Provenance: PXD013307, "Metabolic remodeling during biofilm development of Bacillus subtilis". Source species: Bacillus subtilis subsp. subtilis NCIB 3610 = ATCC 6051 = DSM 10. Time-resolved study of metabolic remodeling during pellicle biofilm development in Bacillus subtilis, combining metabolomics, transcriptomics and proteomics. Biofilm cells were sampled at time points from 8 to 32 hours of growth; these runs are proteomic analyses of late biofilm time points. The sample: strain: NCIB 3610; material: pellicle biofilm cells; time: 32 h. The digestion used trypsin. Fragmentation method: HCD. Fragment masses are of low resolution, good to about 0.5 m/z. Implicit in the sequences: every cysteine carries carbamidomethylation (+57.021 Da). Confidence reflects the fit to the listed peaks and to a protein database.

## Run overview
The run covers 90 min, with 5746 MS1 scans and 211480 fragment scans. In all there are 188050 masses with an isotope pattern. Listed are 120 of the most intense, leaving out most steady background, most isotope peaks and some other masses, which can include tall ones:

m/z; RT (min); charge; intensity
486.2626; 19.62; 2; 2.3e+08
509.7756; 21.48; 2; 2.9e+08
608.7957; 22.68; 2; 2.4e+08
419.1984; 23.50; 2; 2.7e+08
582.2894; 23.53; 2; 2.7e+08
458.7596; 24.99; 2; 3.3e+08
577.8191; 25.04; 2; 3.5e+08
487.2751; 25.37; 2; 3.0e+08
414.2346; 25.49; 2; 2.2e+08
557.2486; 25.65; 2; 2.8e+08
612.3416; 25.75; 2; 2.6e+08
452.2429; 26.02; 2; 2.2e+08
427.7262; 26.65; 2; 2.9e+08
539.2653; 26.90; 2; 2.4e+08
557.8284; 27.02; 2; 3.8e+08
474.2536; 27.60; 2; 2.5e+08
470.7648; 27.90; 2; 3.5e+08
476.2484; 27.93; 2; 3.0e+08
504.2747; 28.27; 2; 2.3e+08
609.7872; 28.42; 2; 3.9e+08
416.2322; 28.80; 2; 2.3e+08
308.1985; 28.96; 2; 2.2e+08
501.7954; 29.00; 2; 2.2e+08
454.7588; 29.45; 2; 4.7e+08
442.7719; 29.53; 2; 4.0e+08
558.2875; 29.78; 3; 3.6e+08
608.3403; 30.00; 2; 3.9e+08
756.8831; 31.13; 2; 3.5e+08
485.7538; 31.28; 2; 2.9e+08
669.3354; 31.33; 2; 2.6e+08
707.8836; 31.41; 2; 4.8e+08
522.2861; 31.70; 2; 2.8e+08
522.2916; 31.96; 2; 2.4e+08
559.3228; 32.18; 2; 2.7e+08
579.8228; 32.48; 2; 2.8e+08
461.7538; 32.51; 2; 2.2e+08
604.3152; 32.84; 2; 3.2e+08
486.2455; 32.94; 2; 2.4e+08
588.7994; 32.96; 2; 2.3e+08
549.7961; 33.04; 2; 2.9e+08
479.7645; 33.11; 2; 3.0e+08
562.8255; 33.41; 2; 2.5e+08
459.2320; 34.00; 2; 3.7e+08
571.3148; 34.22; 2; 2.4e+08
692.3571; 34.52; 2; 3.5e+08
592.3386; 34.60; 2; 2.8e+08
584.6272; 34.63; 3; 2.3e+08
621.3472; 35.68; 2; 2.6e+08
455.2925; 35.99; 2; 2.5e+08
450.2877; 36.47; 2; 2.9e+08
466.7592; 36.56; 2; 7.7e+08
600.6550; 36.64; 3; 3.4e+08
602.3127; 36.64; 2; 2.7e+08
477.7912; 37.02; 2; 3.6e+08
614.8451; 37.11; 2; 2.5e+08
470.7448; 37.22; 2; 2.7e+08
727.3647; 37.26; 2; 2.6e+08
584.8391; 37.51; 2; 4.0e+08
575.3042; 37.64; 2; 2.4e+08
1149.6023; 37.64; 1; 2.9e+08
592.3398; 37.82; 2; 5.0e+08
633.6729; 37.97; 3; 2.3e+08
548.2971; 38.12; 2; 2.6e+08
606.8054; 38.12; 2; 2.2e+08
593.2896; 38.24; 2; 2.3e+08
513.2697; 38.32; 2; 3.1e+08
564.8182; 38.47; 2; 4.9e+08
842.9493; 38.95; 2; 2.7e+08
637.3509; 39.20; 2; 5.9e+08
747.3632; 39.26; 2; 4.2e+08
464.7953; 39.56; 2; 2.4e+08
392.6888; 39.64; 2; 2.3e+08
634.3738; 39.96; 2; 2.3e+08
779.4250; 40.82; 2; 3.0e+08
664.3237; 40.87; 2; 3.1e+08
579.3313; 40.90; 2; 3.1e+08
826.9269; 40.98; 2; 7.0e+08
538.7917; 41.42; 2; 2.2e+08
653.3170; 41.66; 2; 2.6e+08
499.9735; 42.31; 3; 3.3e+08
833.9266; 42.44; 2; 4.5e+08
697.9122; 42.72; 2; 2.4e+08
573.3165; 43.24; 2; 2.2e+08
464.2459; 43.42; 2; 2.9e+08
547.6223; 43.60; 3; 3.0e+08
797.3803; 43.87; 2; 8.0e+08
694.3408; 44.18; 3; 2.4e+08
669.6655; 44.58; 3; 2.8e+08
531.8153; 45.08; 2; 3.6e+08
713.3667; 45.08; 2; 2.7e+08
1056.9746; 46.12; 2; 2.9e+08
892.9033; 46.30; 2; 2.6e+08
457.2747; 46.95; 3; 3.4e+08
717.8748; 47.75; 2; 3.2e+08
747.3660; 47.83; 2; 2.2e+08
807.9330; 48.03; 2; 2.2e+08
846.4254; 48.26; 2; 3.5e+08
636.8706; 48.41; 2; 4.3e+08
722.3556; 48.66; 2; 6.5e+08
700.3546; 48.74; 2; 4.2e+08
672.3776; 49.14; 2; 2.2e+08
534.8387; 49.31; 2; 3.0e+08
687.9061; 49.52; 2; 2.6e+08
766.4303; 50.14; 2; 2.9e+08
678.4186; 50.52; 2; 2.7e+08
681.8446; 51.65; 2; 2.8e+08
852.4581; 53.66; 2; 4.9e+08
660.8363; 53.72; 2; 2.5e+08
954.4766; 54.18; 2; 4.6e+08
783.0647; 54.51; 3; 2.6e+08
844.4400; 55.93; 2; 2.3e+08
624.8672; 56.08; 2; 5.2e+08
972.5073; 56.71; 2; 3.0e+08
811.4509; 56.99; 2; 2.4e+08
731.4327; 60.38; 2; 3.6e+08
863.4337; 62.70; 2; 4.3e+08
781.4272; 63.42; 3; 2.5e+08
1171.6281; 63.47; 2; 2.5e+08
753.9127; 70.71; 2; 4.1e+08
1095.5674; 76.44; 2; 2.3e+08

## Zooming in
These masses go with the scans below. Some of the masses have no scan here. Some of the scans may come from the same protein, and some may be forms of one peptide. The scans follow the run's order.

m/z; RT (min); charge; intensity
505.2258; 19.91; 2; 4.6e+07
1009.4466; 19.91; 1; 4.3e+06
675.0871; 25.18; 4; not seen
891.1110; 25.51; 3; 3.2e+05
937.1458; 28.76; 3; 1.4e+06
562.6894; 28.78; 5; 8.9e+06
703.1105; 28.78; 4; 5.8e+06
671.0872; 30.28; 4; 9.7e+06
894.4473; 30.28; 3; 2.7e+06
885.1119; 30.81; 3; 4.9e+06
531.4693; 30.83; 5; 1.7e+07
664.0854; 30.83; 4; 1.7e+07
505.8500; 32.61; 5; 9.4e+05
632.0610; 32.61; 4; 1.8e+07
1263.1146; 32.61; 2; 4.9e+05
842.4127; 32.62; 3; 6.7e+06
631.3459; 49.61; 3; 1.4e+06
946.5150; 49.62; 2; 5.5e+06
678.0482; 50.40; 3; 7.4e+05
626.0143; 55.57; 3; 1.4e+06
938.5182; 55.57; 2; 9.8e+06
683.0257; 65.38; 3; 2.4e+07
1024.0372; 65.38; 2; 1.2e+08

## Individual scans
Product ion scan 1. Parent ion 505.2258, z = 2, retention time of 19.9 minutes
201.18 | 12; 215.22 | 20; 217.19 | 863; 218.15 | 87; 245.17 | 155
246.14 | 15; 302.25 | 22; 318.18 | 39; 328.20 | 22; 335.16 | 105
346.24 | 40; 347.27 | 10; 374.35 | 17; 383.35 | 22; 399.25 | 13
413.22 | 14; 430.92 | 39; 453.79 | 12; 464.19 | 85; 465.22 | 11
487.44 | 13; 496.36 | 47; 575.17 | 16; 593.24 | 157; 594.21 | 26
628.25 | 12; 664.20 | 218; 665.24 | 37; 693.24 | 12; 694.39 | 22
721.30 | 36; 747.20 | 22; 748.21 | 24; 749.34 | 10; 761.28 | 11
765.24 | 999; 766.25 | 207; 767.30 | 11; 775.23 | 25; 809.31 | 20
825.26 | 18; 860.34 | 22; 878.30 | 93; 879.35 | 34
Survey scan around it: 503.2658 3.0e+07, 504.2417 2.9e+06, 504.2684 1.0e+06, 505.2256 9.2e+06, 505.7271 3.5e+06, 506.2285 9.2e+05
Annotation: y2 = 335.16, y3 = 464.19, y4 = 593.24, y5 = 664.20, y6 = 765.24, y6++ = 383.35, y7 = 878.30, b2 = 245.17, b3 = 346.24, y6-H2O = 747.20, y6-NH3 = 748.21, y7-H2O = 860.34, b3-H2O = 328.20, a2 = 217.19, precursor-H2O++ = 496.36, y3 iso1 = 465.22, y4 iso1 = 594.21, y5 iso1 = 665.24, y6-NH3 iso1 = 749.34, y6 iso1 = 766.25, y7 iso1 = 879.35
Peptide candidates:
- MITAEECR, 99%
Protein: Uncharacterized protein YxbB (yxbB, P46326)

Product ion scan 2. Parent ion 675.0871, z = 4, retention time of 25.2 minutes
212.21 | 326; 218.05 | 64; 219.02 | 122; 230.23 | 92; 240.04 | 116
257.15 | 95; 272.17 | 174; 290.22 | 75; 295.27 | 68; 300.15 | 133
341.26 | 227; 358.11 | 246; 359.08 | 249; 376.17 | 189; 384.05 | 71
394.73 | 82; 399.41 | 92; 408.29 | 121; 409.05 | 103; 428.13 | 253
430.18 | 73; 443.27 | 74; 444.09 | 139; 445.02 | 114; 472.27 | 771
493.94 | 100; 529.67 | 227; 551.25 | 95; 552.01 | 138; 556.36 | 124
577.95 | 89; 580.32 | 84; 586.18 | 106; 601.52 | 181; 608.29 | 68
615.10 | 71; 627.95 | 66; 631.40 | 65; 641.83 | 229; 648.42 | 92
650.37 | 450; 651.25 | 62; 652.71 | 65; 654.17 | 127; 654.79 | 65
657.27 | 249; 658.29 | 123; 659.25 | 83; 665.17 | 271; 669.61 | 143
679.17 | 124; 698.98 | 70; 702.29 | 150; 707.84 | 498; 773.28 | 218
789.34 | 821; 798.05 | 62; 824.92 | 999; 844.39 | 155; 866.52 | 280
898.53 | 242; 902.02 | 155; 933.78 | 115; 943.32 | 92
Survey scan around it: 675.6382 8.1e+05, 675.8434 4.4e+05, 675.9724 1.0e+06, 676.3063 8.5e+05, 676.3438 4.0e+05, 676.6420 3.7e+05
Annotation: y2 = 218.05, y7++ = 394.73, y10++ = 601.52, b4 = 443.27, b5 = 580.32, b6 = 679.17, b10++ = 551.25, b12++ = 665.17, y6-H2O = 657.27, a2 = 230.23, y6-H2O iso1 = 658.29
Peptide candidates:
- RTNAHVHAVDINPAM[Oxidation]HEIAQEEAK, 99%
Protein: Uncharacterized protein YxbB (yxbB, P46326)

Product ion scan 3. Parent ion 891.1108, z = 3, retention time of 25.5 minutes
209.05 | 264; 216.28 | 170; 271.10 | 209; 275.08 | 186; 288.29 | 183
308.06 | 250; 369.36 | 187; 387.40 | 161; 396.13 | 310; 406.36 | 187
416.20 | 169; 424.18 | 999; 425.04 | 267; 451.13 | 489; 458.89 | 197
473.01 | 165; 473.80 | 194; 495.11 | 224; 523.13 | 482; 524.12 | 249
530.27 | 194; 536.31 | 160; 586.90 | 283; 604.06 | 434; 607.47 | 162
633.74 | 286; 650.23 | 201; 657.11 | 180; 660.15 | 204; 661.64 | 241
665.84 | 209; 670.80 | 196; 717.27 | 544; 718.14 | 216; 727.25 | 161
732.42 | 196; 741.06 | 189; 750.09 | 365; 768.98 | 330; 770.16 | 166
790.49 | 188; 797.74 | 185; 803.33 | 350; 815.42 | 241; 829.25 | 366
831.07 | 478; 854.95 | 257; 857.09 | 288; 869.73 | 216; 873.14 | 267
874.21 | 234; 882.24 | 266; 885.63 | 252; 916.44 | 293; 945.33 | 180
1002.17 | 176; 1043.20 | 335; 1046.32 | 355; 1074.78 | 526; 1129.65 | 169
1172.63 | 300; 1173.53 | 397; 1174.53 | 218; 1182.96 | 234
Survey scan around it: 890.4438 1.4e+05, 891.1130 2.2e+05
Annotation: y2 = 275.08, y5 = 604.06, y6 = 732.42, y7 = 803.33, y8 = 916.44, y8++ = 458.89, b4 = 424.18, b5 = 523.13, b6 = 660.15, b9 = 945.33, b11 = 1172.63, b11++ = 586.90, b13++ or y18+++ = 670.80, b4 iso1 = 425.04
Peptide candidates:
- TNAHVHAVDINPAM[Oxidation]HEIAQEEAKK with an M+2 precursor, 98%
Protein: Uncharacterized protein YxbB (yxbB, P46326)

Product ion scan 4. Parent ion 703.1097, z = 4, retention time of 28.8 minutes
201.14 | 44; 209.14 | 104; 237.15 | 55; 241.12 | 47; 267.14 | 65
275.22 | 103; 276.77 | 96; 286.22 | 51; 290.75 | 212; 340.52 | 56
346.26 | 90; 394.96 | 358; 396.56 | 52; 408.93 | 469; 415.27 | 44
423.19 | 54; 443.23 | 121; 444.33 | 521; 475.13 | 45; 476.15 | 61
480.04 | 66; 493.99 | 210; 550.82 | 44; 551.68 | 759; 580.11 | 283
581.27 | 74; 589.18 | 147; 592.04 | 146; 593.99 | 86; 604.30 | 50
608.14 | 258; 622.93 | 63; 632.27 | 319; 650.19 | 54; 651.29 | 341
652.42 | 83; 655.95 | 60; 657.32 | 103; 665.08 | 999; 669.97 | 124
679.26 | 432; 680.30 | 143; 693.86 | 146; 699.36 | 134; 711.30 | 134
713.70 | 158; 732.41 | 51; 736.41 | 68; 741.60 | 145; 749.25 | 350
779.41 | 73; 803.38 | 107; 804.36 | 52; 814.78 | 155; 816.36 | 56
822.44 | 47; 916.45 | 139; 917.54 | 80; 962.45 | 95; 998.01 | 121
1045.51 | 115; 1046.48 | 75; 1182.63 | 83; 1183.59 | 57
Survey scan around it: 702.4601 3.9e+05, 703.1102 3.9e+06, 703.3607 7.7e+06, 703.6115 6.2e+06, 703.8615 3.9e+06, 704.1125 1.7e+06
Relative to scan 2, the neutral mass is about 112.09 Da heavier. Recurring here: scan 2's b4, b5, b6, b10++ and b12++. Moved by the same mass, divided by the ion's charge: that scan's y10++ to 657.32 (y11++ here).
Annotation: y2 = 275.22, y3 = 346.26, y4 = 475.13, y5 = 604.30, y6 = 732.41, y7 = 803.38, y8 = 916.45, y9 = 1045.51, y10 = 1182.63, y10++ = 592.04, y11++ = 657.32, y13++ = 741.60, y17++ = 962.45, y19+++ = 711.30, b4 = 443.23, b5 = 580.11, b5++ = 290.75, b6 = 679.26, b7 = 816.36, b7++ = 408.93, b8++ = 444.33, b10++ = 551.68, b11++ = 608.14, b12++ = 665.08, b13++ = 713.70, b14++ = 749.25, b15++ = 814.78, b16+++ = 589.18, b17+++ = 632.27, b18+++ = 669.97, b2-NH3 = 241.12, b12-H2O++ = 655.95, a6 = 651.29, b5 iso1 = 581.27, b6 iso1 = 680.30, y7 iso1 = 804.36, y8 iso1 = 917.54, y9 iso1 = 1046.48, y10 iso1 = 1183.59
Peptide candidates:
- RTNAHVHAVDINPAMHEIAQEEAKK, 99%
Protein: Uncharacterized protein YxbB (yxbB, P46326)

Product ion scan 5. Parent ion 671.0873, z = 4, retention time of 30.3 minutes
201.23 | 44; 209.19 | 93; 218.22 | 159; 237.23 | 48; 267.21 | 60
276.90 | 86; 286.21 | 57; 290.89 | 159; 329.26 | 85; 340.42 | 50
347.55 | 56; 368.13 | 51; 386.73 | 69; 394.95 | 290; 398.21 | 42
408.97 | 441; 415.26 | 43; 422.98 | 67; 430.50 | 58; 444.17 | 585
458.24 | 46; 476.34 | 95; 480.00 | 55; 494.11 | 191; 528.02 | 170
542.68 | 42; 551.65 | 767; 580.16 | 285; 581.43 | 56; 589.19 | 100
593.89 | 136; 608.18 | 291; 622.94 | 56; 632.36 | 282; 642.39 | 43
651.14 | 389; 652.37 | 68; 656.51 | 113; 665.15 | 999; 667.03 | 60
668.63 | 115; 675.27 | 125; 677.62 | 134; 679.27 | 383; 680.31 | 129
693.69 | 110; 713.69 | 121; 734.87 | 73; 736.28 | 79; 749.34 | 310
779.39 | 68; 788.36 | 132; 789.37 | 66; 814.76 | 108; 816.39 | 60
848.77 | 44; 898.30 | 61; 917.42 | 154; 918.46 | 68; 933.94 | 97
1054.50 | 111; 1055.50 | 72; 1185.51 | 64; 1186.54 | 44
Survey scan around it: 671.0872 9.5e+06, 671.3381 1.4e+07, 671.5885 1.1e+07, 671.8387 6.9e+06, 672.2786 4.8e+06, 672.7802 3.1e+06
Relative to scan 2, this peptide measures about 16.00 Da lighter. Shared peaks include that scan's b5, b6, b10++, b12++, y2 and y7++.
Annotation: y2 = 218.22, y6 = 675.27, y7 = 788.36, y7++ = 394.95, y8 = 917.42, y9 = 1054.50, y10 = 1185.51, y12++ = 677.62, y17++ = 933.94, b5 = 580.16, b5++ = 290.89, b6 = 679.27, b7 = 816.39, b7++ = 408.97, b8++ = 444.17, b10++ = 551.65, b12++ = 665.15, b13++ = 713.69, b14++ = 749.34, b15++ = 814.76, b16+++ = 589.19, b19+++ = 693.69, y4-H2O = 458.24, y4 or b13+++ = 476.34, b6 iso1 = 680.31, y7 iso1 = 789.37, y8 iso1 = 918.46, y9 iso1 = 1055.50, y10 iso1 = 1186.54
Peptide candidates:
- RTNAHVHAVDINPAMHEIAQEEAK, 99%
Protein: Uncharacterized protein YxbB (yxbB, P46326)

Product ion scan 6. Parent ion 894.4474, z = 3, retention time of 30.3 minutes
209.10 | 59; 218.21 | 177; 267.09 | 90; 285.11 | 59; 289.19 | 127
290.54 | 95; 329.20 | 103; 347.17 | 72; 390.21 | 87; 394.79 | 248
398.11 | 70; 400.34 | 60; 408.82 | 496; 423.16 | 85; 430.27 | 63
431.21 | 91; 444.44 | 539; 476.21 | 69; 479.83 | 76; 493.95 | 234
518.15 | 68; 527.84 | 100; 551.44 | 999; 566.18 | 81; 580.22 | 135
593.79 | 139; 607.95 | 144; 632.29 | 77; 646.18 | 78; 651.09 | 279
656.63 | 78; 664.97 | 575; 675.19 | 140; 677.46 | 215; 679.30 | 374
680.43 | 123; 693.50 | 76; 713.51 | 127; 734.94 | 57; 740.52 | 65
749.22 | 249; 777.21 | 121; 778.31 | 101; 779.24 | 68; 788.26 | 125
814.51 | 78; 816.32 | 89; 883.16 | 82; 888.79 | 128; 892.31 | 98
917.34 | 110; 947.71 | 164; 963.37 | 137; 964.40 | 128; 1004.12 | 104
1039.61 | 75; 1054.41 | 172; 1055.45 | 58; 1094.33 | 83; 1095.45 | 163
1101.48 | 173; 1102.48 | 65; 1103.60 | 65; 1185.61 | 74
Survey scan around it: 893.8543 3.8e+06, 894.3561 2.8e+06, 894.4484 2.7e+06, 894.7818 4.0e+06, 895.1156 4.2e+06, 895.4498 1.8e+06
The same neutral mass as scan 5, in a different charge state and at about the same time. Recurring here: that scan's y2, y6, y7, y7++, y8, y9, y10 and y12++.
Annotation: y2 = 218.21, y3 = 347.17, y4 = 476.21, y6 = 675.19, y7 = 788.26, y7++ = 394.79, y8 = 917.34, y9 = 1054.41, y10 = 1185.61, y12++ = 677.46, y15+++ = 566.18, b5 = 580.22, b5++ = 290.54, b6 = 679.30, b7 = 816.32, b7++ = 408.82, b8++ = 444.44, b9++ = 493.95, b10 = 1101.48, b10++ = 551.44, b11++ = 607.95, b12++ = 664.97, b13++ = 713.51, b14++ = 749.22, b15++ = 814.51, b16++ = 883.16, b17++ = 947.71, b18++ = 1004.12, b19++ = 1039.61, b20++ = 1103.60, y9++ or y14+++ = 527.84, b6 iso1 = 680.43, y9 iso1 = 1055.45, b10 iso1 = 1102.48
Peptide candidates:
- RTNAHVHAVDINPAMHEIAQEEAK, 99%
Protein: Uncharacterized protein YxbB (yxbB, P46326)

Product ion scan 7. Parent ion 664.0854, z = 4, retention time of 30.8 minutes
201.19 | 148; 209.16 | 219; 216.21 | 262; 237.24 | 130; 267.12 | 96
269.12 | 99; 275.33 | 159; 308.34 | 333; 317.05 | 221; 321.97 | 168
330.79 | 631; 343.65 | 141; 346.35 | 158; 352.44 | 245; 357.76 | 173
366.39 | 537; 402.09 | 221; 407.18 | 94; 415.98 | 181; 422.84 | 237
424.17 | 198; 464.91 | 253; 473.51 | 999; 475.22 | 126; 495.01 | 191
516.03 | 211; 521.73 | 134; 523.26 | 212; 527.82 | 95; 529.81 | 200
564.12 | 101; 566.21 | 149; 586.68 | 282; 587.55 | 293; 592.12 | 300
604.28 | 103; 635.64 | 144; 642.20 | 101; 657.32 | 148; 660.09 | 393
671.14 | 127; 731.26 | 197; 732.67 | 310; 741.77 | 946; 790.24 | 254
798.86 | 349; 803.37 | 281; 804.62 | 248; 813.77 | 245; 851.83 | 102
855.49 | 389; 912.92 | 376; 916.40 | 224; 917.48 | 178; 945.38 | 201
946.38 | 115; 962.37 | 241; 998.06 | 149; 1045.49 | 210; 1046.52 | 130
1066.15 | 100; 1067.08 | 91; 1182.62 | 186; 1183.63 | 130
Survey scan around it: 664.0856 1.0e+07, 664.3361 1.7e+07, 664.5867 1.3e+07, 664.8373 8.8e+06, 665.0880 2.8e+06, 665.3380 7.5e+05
Relative to scan 4, this peptide measures about 156.10 Da lighter. Recurring here: that scan's y7, y8, y9, y10, y10++, y11++, y13++ and y17++. Moved by the same mass, divided by the ion's charge: that scan's b5 to 424.17 (b4 here), b6 to 523.26 (b5 here), b7++ to 330.79 (b6++ here), b8++ to 366.39 (b7++ here), b10++ to 473.51 (b9++ here).
Annotation: y2 = 275.33, y3 = 346.35, y4 = 475.22, y5 = 604.28, y7 = 803.37, y8 = 916.40, y9 = 1045.49, y10 = 1182.62, y10++ = 592.12, y11++ = 657.32, y13++ = 741.77, y14++ = 798.86, y16++ = 912.92, y17++ = 962.37, y19++ = 1066.15, b2 = 216.21, b4 = 424.17, b5 = 523.26, b6++ = 330.79, b7 = 731.26, b7++ = 366.39, b8++ = 415.98, b9 = 945.38, b9++ = 473.51, b10++ = 529.81, b11++ = 586.68, b13++ = 671.14, b3-H2O = 269.12, b9 iso1 = 946.38, y9 iso1 = 1046.52, y10 iso1 = 1183.63
Peptide candidates:
- TNAHVHAVDINPAMHEIAQEEAKK, 99%
Protein: Uncharacterized protein YxbB (yxbB, P46326)

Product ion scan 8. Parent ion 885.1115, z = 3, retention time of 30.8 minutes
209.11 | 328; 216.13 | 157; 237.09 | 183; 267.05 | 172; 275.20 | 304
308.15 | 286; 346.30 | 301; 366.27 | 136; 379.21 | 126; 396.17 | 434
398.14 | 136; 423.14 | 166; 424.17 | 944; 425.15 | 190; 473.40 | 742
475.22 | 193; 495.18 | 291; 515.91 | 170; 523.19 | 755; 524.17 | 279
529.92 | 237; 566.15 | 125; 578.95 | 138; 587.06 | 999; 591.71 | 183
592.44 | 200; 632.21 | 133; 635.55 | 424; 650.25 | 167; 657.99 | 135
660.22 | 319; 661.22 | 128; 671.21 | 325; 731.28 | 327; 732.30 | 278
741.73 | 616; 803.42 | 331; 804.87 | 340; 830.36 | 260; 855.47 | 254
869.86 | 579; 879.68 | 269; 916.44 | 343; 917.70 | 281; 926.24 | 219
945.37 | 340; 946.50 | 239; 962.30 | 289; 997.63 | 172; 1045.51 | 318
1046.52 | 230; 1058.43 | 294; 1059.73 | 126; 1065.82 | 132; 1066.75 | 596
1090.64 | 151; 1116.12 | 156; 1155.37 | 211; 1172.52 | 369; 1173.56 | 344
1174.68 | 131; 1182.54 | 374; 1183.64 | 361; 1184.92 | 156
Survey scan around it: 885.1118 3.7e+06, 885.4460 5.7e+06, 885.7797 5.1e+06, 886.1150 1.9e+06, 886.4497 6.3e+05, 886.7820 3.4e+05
Same neutral mass as scan 7, at another charge and at about the same time. Shared peaks include scan 7's y7, y8, y9, y10, y10++, y13++, y17++ and y19++.
Annotation: y2 = 275.20, y3 = 346.30, y4 = 475.22, y6 = 732.30, y7 = 803.42, y8 = 916.44, y9 = 1045.51, y10 = 1182.54, y10++ = 591.71, y13++ = 741.73, y17++ = 962.30, y18++ = 997.63, y19++ = 1065.82, b2 = 216.13, b4 = 424.17, b5 = 523.19, b6 = 660.22, b7 = 731.28, b7++ = 366.27, b8 = 830.36, b9 = 945.37, b9++ = 473.40, b10 = 1058.43, b10++ = 529.92, b11 = 1172.52, b11++ = 587.06, b12++ = 635.55, b13++ = 671.21, b15++ = 804.87, b16++ = 869.86, b17++ = 926.24, b4 iso1 = 425.15, b5 iso1 = 524.17, b6 iso1 = 661.22, b9 iso1 = 946.50, y9 iso1 = 1046.52, b11 iso1 = 1173.56
Peptide candidates:
- TNAHVHAVDINPAMHEIAQEEAKK, 99%
Protein: Uncharacterized protein YxbB (yxbB, P46326)

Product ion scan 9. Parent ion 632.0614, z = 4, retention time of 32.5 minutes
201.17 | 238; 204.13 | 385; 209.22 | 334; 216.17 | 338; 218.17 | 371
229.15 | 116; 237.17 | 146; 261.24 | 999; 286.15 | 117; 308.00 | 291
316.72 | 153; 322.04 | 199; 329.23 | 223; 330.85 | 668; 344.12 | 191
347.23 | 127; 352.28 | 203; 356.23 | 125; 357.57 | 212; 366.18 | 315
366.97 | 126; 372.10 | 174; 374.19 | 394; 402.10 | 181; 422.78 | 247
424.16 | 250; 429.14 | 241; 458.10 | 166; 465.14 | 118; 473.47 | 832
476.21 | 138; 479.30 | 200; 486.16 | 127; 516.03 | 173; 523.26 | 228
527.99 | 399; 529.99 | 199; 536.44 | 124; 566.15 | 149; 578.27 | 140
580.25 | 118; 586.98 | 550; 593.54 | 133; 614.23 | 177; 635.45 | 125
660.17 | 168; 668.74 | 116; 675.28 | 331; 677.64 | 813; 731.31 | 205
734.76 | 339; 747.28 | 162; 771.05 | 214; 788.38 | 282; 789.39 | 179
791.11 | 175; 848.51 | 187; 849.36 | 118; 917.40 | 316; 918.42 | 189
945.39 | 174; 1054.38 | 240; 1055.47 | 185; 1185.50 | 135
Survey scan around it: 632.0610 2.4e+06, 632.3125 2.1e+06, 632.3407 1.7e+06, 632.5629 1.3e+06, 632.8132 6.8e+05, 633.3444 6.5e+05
Compared with scan 7, the neutral mass is about 128.10 Da lighter. The peaks in common include that scan's b5, b6++, b7, b7++, b9, b9++, b10++ and b11++. Moved by the same mass: that scan's y3 to 218.17 (y2 here), y4 to 347.23 (y3 here), y5 to 476.21 (y4 here), y7 to 675.28 (y6 here), y8 to 788.38 (y7 here).
Annotation: y2 = 218.17, y3 = 347.23, y4 = 476.21, y6 = 675.28, y7 = 788.38, y8 = 917.40, y9 = 1054.38, y10 = 1185.50, y12++ = 677.64, y13++ = 734.76, y14++ = 791.11, y15++ = 848.51, y20+++ = 747.28, b2 = 216.17, b4 = 424.16, b5 = 523.26, b6 = 660.17, b6++ = 330.85, b7 = 731.31, b7++ = 366.18, b9 = 945.39, b9++ = 473.47, b10++ = 529.99, b11++ = 586.98, b12++ = 635.45, b16+++ = 580.25, y9++ or y14+++ = 527.99, y7 iso1 = 789.39, y8 iso1 = 918.42, y9 iso1 = 1055.47
Peptide candidates:
- TNAHVHAVDINPAMHEIAQEEAK, 99%
Protein: Uncharacterized protein YxbB (yxbB, P46326)

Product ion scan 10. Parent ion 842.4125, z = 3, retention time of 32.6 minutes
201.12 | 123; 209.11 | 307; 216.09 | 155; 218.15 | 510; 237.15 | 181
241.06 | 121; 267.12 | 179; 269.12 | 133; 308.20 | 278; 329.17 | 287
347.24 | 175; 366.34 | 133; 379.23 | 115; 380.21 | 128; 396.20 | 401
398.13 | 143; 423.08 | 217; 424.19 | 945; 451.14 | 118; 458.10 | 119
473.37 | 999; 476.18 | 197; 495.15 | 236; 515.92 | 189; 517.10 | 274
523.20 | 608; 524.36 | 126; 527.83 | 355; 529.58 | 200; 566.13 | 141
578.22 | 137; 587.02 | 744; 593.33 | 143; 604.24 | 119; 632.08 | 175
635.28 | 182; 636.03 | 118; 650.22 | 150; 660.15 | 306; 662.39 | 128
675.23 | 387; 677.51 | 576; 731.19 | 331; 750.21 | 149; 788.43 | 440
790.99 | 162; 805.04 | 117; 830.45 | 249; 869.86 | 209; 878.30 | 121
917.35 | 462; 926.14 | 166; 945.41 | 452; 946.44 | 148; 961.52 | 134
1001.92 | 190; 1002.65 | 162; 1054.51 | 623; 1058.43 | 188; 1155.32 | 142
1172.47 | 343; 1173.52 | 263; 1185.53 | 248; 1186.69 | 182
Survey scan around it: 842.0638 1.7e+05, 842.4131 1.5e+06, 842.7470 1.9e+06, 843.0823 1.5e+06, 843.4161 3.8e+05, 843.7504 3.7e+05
Same neutral mass as scan 9, in a different charge state and at about the same time. Shared peaks include that scan's y4, y6, y7, y8, y9, y10, y12++ and y14++.
Annotation: y2 = 218.15, y3 = 347.24, y4 = 476.18, y5 = 604.24, y6 = 675.23, y7 = 788.43, y8 = 917.35, y9 = 1054.51, y10 = 1185.53, y12++ = 677.51, y14++ = 790.99, y15+++ = 566.13, y18++ = 1001.92, b2 = 216.09, b4 = 424.19, b5 = 523.20, b6 = 660.15, b7 = 731.19, b7++ = 366.34, b8 = 830.45, b9 = 945.41, b9++ = 473.37, b10 = 1058.43, b11 = 1172.47, b11++ = 587.02, b12++ = 635.28, b15++ = 805.04, b16++ = 869.86, b17++ = 926.14, b18++ = 961.52, y2-NH3 = 201.12, y3-H2O = 329.17, b3-H2O = 269.12, a4 = 396.20, y14+++ or y9++ = 527.83, b5 iso1 = 524.36, b9 iso1 = 946.44, b11 iso1 = 1173.52, y10 iso1 = 1186.69
Peptide candidates:
- TNAHVHAVDINPAMHEIAQEEAK, 99%
Protein: Uncharacterized protein YxbB (yxbB, P46326)

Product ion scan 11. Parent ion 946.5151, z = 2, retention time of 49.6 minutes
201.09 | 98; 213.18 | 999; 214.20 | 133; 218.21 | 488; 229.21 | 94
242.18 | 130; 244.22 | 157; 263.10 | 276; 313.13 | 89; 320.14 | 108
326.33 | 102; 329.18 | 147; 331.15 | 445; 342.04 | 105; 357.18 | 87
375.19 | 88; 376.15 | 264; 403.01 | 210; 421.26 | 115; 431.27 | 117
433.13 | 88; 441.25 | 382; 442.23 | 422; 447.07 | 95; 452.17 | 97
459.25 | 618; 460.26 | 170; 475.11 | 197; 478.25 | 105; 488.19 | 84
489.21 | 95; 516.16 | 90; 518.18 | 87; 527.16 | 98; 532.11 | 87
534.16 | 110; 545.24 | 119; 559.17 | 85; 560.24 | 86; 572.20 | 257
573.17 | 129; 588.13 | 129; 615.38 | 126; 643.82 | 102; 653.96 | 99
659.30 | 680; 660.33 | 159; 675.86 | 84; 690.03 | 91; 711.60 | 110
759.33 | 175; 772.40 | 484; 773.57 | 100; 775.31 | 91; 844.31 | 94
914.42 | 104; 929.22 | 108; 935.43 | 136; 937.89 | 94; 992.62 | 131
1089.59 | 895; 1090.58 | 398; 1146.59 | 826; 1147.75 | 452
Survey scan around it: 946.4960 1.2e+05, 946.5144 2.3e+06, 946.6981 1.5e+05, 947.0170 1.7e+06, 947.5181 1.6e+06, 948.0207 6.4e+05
Annotation: y2 = 218.21, y3 = 331.15, y4 = 459.25, y5 = 572.20, y6 = 659.30, y7 = 772.40, y8 = 935.43, y9 = 992.62, y10 = 1089.59, y10++ = 545.24, y11 = 1146.59, b2 = 213.18, b3 = 326.33, b4 = 441.25, b5 = 588.13, y2-NH3 = 201.09, y3-H2O = 313.13, y4-NH3 = 442.23, a5 = 560.24, a8 = 775.31, y4 iso1 = 460.26, y5 iso1 = 573.17, y6 iso1 = 660.33, y7 iso1 = 773.57, y10 iso1 = 1090.58, y11 iso1 = 1147.75
Peptide candidates:
- VIIDM[Oxidation]GTGPGYLSIQLAK, 99%
Protein: Uncharacterized protein YxbB (yxbB, P46326)

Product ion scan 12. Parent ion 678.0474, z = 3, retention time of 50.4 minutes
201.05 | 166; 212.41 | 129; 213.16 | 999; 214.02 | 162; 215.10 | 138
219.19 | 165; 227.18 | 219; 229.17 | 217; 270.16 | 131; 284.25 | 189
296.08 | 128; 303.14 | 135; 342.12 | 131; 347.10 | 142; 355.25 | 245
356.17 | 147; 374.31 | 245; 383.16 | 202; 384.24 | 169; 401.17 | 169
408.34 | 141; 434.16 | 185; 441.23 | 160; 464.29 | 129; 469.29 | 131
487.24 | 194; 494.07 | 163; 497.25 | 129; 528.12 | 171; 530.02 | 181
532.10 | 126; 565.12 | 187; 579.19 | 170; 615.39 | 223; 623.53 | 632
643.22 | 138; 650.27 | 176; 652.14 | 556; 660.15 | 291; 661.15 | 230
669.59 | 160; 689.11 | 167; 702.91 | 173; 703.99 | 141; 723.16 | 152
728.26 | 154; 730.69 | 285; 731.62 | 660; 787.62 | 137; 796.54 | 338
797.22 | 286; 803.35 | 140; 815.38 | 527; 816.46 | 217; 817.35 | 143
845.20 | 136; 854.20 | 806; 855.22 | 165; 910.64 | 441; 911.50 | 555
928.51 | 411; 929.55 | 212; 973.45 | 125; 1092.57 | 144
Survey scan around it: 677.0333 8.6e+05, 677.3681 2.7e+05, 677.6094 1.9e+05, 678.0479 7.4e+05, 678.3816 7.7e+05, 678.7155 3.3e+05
Annotation: y2 = 303.14, y3 = 374.31, y4 = 487.24, y5 = 615.39, y7 = 815.38, y7++ = 408.34, y8 = 928.51, y11++ = 623.53, y12++ = 652.14, y15++ = 796.54, y16++ = 854.20, y17++ = 910.64, b2 = 213.16, b4 = 441.23, y7 iso1 = 816.46
Peptide candidates:
- VIIDMGTGPGYLSIQLAKR, 99%
Protein: Uncharacterized protein YxbB (yxbB, P46326)

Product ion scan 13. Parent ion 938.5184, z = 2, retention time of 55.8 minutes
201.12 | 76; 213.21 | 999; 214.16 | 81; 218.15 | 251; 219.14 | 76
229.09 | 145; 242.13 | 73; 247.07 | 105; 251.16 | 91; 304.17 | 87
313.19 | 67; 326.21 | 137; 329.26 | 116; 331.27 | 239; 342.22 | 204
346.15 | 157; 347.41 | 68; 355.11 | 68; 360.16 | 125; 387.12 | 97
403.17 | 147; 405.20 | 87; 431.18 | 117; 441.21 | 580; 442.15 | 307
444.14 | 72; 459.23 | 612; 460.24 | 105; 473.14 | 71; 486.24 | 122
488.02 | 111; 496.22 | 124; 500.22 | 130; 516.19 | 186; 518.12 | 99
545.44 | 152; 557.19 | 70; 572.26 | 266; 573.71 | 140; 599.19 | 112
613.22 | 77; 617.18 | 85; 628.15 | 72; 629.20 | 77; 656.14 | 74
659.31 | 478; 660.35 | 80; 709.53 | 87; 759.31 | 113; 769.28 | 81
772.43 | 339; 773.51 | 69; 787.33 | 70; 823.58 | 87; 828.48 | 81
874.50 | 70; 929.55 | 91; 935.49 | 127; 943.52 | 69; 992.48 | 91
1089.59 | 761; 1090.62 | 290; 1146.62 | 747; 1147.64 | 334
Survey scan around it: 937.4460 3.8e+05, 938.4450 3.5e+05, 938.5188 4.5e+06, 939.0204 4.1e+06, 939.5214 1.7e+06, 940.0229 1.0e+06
Against scan 11, this peptide measures about 15.99 Da lighter. The peaks in common include that scan's y4, y6, y7, y8, y9, y10, y10++ and y11.
Annotation: y2 = 218.15, y3 = 331.27, y4 = 459.23, y6 = 659.31, y7 = 772.43, y8 = 935.49, y9 = 992.48, y10 = 1089.59, y10++ = 545.44, y11 = 1146.62, y11++ = 573.71, b2 = 213.21, b3 = 326.21, b4 = 441.21, b6 = 629.20, b8 = 787.33, y2-NH3 = 201.12, y3-H2O = 313.19, b8-H2O = 769.28, a8 = 759.31, b5 or y5 = 572.26, precursor-H2O++ = 929.55, y4 iso1 = 460.24, y6 iso1 = 660.35, y7 iso1 = 773.51, y10 iso1 = 1090.62, y11 iso1 = 1147.64
Peptide candidates:
- VIIDMGTGPGYLSIQLAK, 99%
Protein: Uncharacterized protein YxbB (yxbB, P46326)

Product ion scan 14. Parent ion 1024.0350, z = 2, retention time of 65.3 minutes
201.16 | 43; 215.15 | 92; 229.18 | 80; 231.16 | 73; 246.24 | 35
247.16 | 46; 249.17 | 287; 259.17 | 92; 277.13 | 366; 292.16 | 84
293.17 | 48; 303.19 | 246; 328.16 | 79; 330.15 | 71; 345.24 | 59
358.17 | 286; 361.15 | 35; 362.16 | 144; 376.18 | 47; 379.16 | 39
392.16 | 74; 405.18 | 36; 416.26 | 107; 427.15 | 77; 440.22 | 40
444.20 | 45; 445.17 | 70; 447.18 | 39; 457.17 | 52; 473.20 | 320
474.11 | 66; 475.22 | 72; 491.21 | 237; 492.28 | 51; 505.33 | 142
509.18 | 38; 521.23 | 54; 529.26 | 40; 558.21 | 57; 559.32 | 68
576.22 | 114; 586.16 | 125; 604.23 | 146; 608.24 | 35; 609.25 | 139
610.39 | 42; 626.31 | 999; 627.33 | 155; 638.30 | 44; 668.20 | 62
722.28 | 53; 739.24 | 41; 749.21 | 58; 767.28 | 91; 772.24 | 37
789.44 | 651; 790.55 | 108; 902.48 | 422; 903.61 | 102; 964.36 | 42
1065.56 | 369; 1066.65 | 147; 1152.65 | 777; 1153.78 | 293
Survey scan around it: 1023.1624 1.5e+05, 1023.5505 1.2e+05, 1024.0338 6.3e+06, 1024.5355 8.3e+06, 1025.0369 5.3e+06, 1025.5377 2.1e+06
Annotation: y2 = 246.24, y3 = 303.19, y4 = 416.26, y5 = 529.26, y6 = 626.31, y7 = 789.44, y8 = 902.48, y9 = 1065.56, y10 = 1152.65, b2 = 277.13, b3 = 376.18, b4 = 491.21, b5 = 604.23, b6 = 767.28, y2-NH3 = 229.18, b2-H2O = 259.17, b3-H2O = 358.17, b4-H2O = 473.20, b5-H2O = 586.16, b8-H2O = 964.36, a2 = 249.17, a5 = 576.22, b4-H2O iso1 = 474.11, b4 iso1 = 492.28, y6 iso1 = 627.33, y7 iso1 = 790.55, y8 iso1 = 903.61, y9 iso1 = 1066.65, y10 iso1 = 1153.78
Peptide candidates:
- EFVDLYQSYLYPLLGAR, 99%
Protein: Uncharacterized protein YxbB (yxbB, P46326)

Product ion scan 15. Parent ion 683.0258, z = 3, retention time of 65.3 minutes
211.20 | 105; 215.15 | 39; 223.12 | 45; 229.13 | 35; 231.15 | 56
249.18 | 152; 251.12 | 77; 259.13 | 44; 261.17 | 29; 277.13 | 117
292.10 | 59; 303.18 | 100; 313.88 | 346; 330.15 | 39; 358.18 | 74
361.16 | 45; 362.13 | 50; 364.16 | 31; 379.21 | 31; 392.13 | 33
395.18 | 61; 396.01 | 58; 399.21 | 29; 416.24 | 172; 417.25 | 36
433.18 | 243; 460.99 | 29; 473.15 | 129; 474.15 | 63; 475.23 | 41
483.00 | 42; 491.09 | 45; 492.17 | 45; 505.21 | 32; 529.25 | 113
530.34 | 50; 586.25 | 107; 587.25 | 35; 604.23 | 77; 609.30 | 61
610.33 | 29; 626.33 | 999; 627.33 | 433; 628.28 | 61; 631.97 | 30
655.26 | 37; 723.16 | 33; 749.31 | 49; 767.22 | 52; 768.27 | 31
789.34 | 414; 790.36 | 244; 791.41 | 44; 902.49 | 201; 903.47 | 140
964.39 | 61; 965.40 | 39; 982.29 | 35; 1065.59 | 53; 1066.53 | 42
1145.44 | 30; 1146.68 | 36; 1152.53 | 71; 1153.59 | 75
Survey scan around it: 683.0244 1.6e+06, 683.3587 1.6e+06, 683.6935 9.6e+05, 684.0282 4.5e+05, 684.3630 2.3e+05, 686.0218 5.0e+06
Same neutral mass as scan 14, at another charge and at about the same time. The peaks in common include that scan's y3, y4, y5, y6, y7, y8, y9 and y10.
Annotation: y3 = 303.18, y4 = 416.24, y5 = 529.25, y6 = 626.33, y6++ = 313.88, y7 = 789.34, y7++ = 395.18, y8 = 902.49, y9 = 1065.59, y10 = 1152.53, b2 = 277.13, b4 = 491.09, b5 = 604.23, b6 = 767.22, b8 = 982.29, b9 = 1145.44, y4-NH3 = 399.21, y6-NH3 = 609.30, b2-H2O = 259.13, b3-H2O = 358.18, b4-H2O = 473.15, b5-H2O = 586.25, b6-H2O = 749.31, b8-H2O = 964.39, a2 = 249.18, y4 iso1 = 417.25, y5 iso1 = 530.34, b5-H2O iso1 = 587.25, y6-NH3 iso1 = 610.33, y6 iso1 = 627.33, b6 iso1 = 768.27, y7 iso1 = 790.36, y8 iso1 = 903.47, y9 iso1 = 1066.53
Peptide candidates:
- EFVDLYQSYLYPLLGAR, 99%
Protein: Uncharacterized protein YxbB (yxbB, P46326)

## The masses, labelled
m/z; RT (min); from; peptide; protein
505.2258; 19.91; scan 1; MITAEECR; yxbB
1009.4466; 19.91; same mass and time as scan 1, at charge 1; MITAEECR; yxbB
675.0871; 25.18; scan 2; RTNAHVHAVDINPAM[Oxidation]HEIAQEEAK; yxbB
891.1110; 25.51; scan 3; TNAHVHAVDINPAM[Oxidation]HEIAQEEAKK with an M+2 precursor; yxbB
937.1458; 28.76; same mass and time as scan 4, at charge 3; RTNAHVHAVDINPAMHEIAQEEAKK; yxbB
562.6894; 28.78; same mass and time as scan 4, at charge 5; RTNAHVHAVDINPAMHEIAQEEAKK; yxbB
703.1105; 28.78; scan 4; RTNAHVHAVDINPAMHEIAQEEAKK; yxbB
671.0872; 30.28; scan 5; RTNAHVHAVDINPAMHEIAQEEAK; yxbB
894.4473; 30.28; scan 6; RTNAHVHAVDINPAMHEIAQEEAK; yxbB
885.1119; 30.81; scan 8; TNAHVHAVDINPAMHEIAQEEAKK; yxbB
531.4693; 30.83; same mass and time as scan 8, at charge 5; TNAHVHAVDINPAMHEIAQEEAKK; yxbB
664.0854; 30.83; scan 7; TNAHVHAVDINPAMHEIAQEEAKK; yxbB
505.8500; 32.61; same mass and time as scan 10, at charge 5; TNAHVHAVDINPAMHEIAQEEAK; yxbB
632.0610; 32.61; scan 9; TNAHVHAVDINPAMHEIAQEEAK; yxbB
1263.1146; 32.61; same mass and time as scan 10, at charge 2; TNAHVHAVDINPAMHEIAQEEAK; yxbB
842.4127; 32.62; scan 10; TNAHVHAVDINPAMHEIAQEEAK; yxbB
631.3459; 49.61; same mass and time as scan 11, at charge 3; VIIDM[Oxidation]GTGPGYLSIQLAK; yxbB
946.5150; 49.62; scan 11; VIIDM[Oxidation]GTGPGYLSIQLAK; yxbB
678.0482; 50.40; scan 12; VIIDMGTGPGYLSIQLAKR; yxbB
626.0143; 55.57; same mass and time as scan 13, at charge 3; VIIDMGTGPGYLSIQLAK; yxbB
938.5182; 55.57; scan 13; VIIDMGTGPGYLSIQLAK; yxbB
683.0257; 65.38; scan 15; EFVDLYQSYLYPLLGAR; yxbB
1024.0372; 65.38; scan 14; EFVDLYQSYLYPLLGAR; yxbB

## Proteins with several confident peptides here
- Scans 1, 2, 3, 4, 5, 6, 7, 8, 9, 10, 11, 12, 13, 14 and 15: 8 peptides of Uncharacterized protein YxbB (yxbB, P46326). These scans cover residues 1-8, 12-28 and 39-81 of its 244 residues.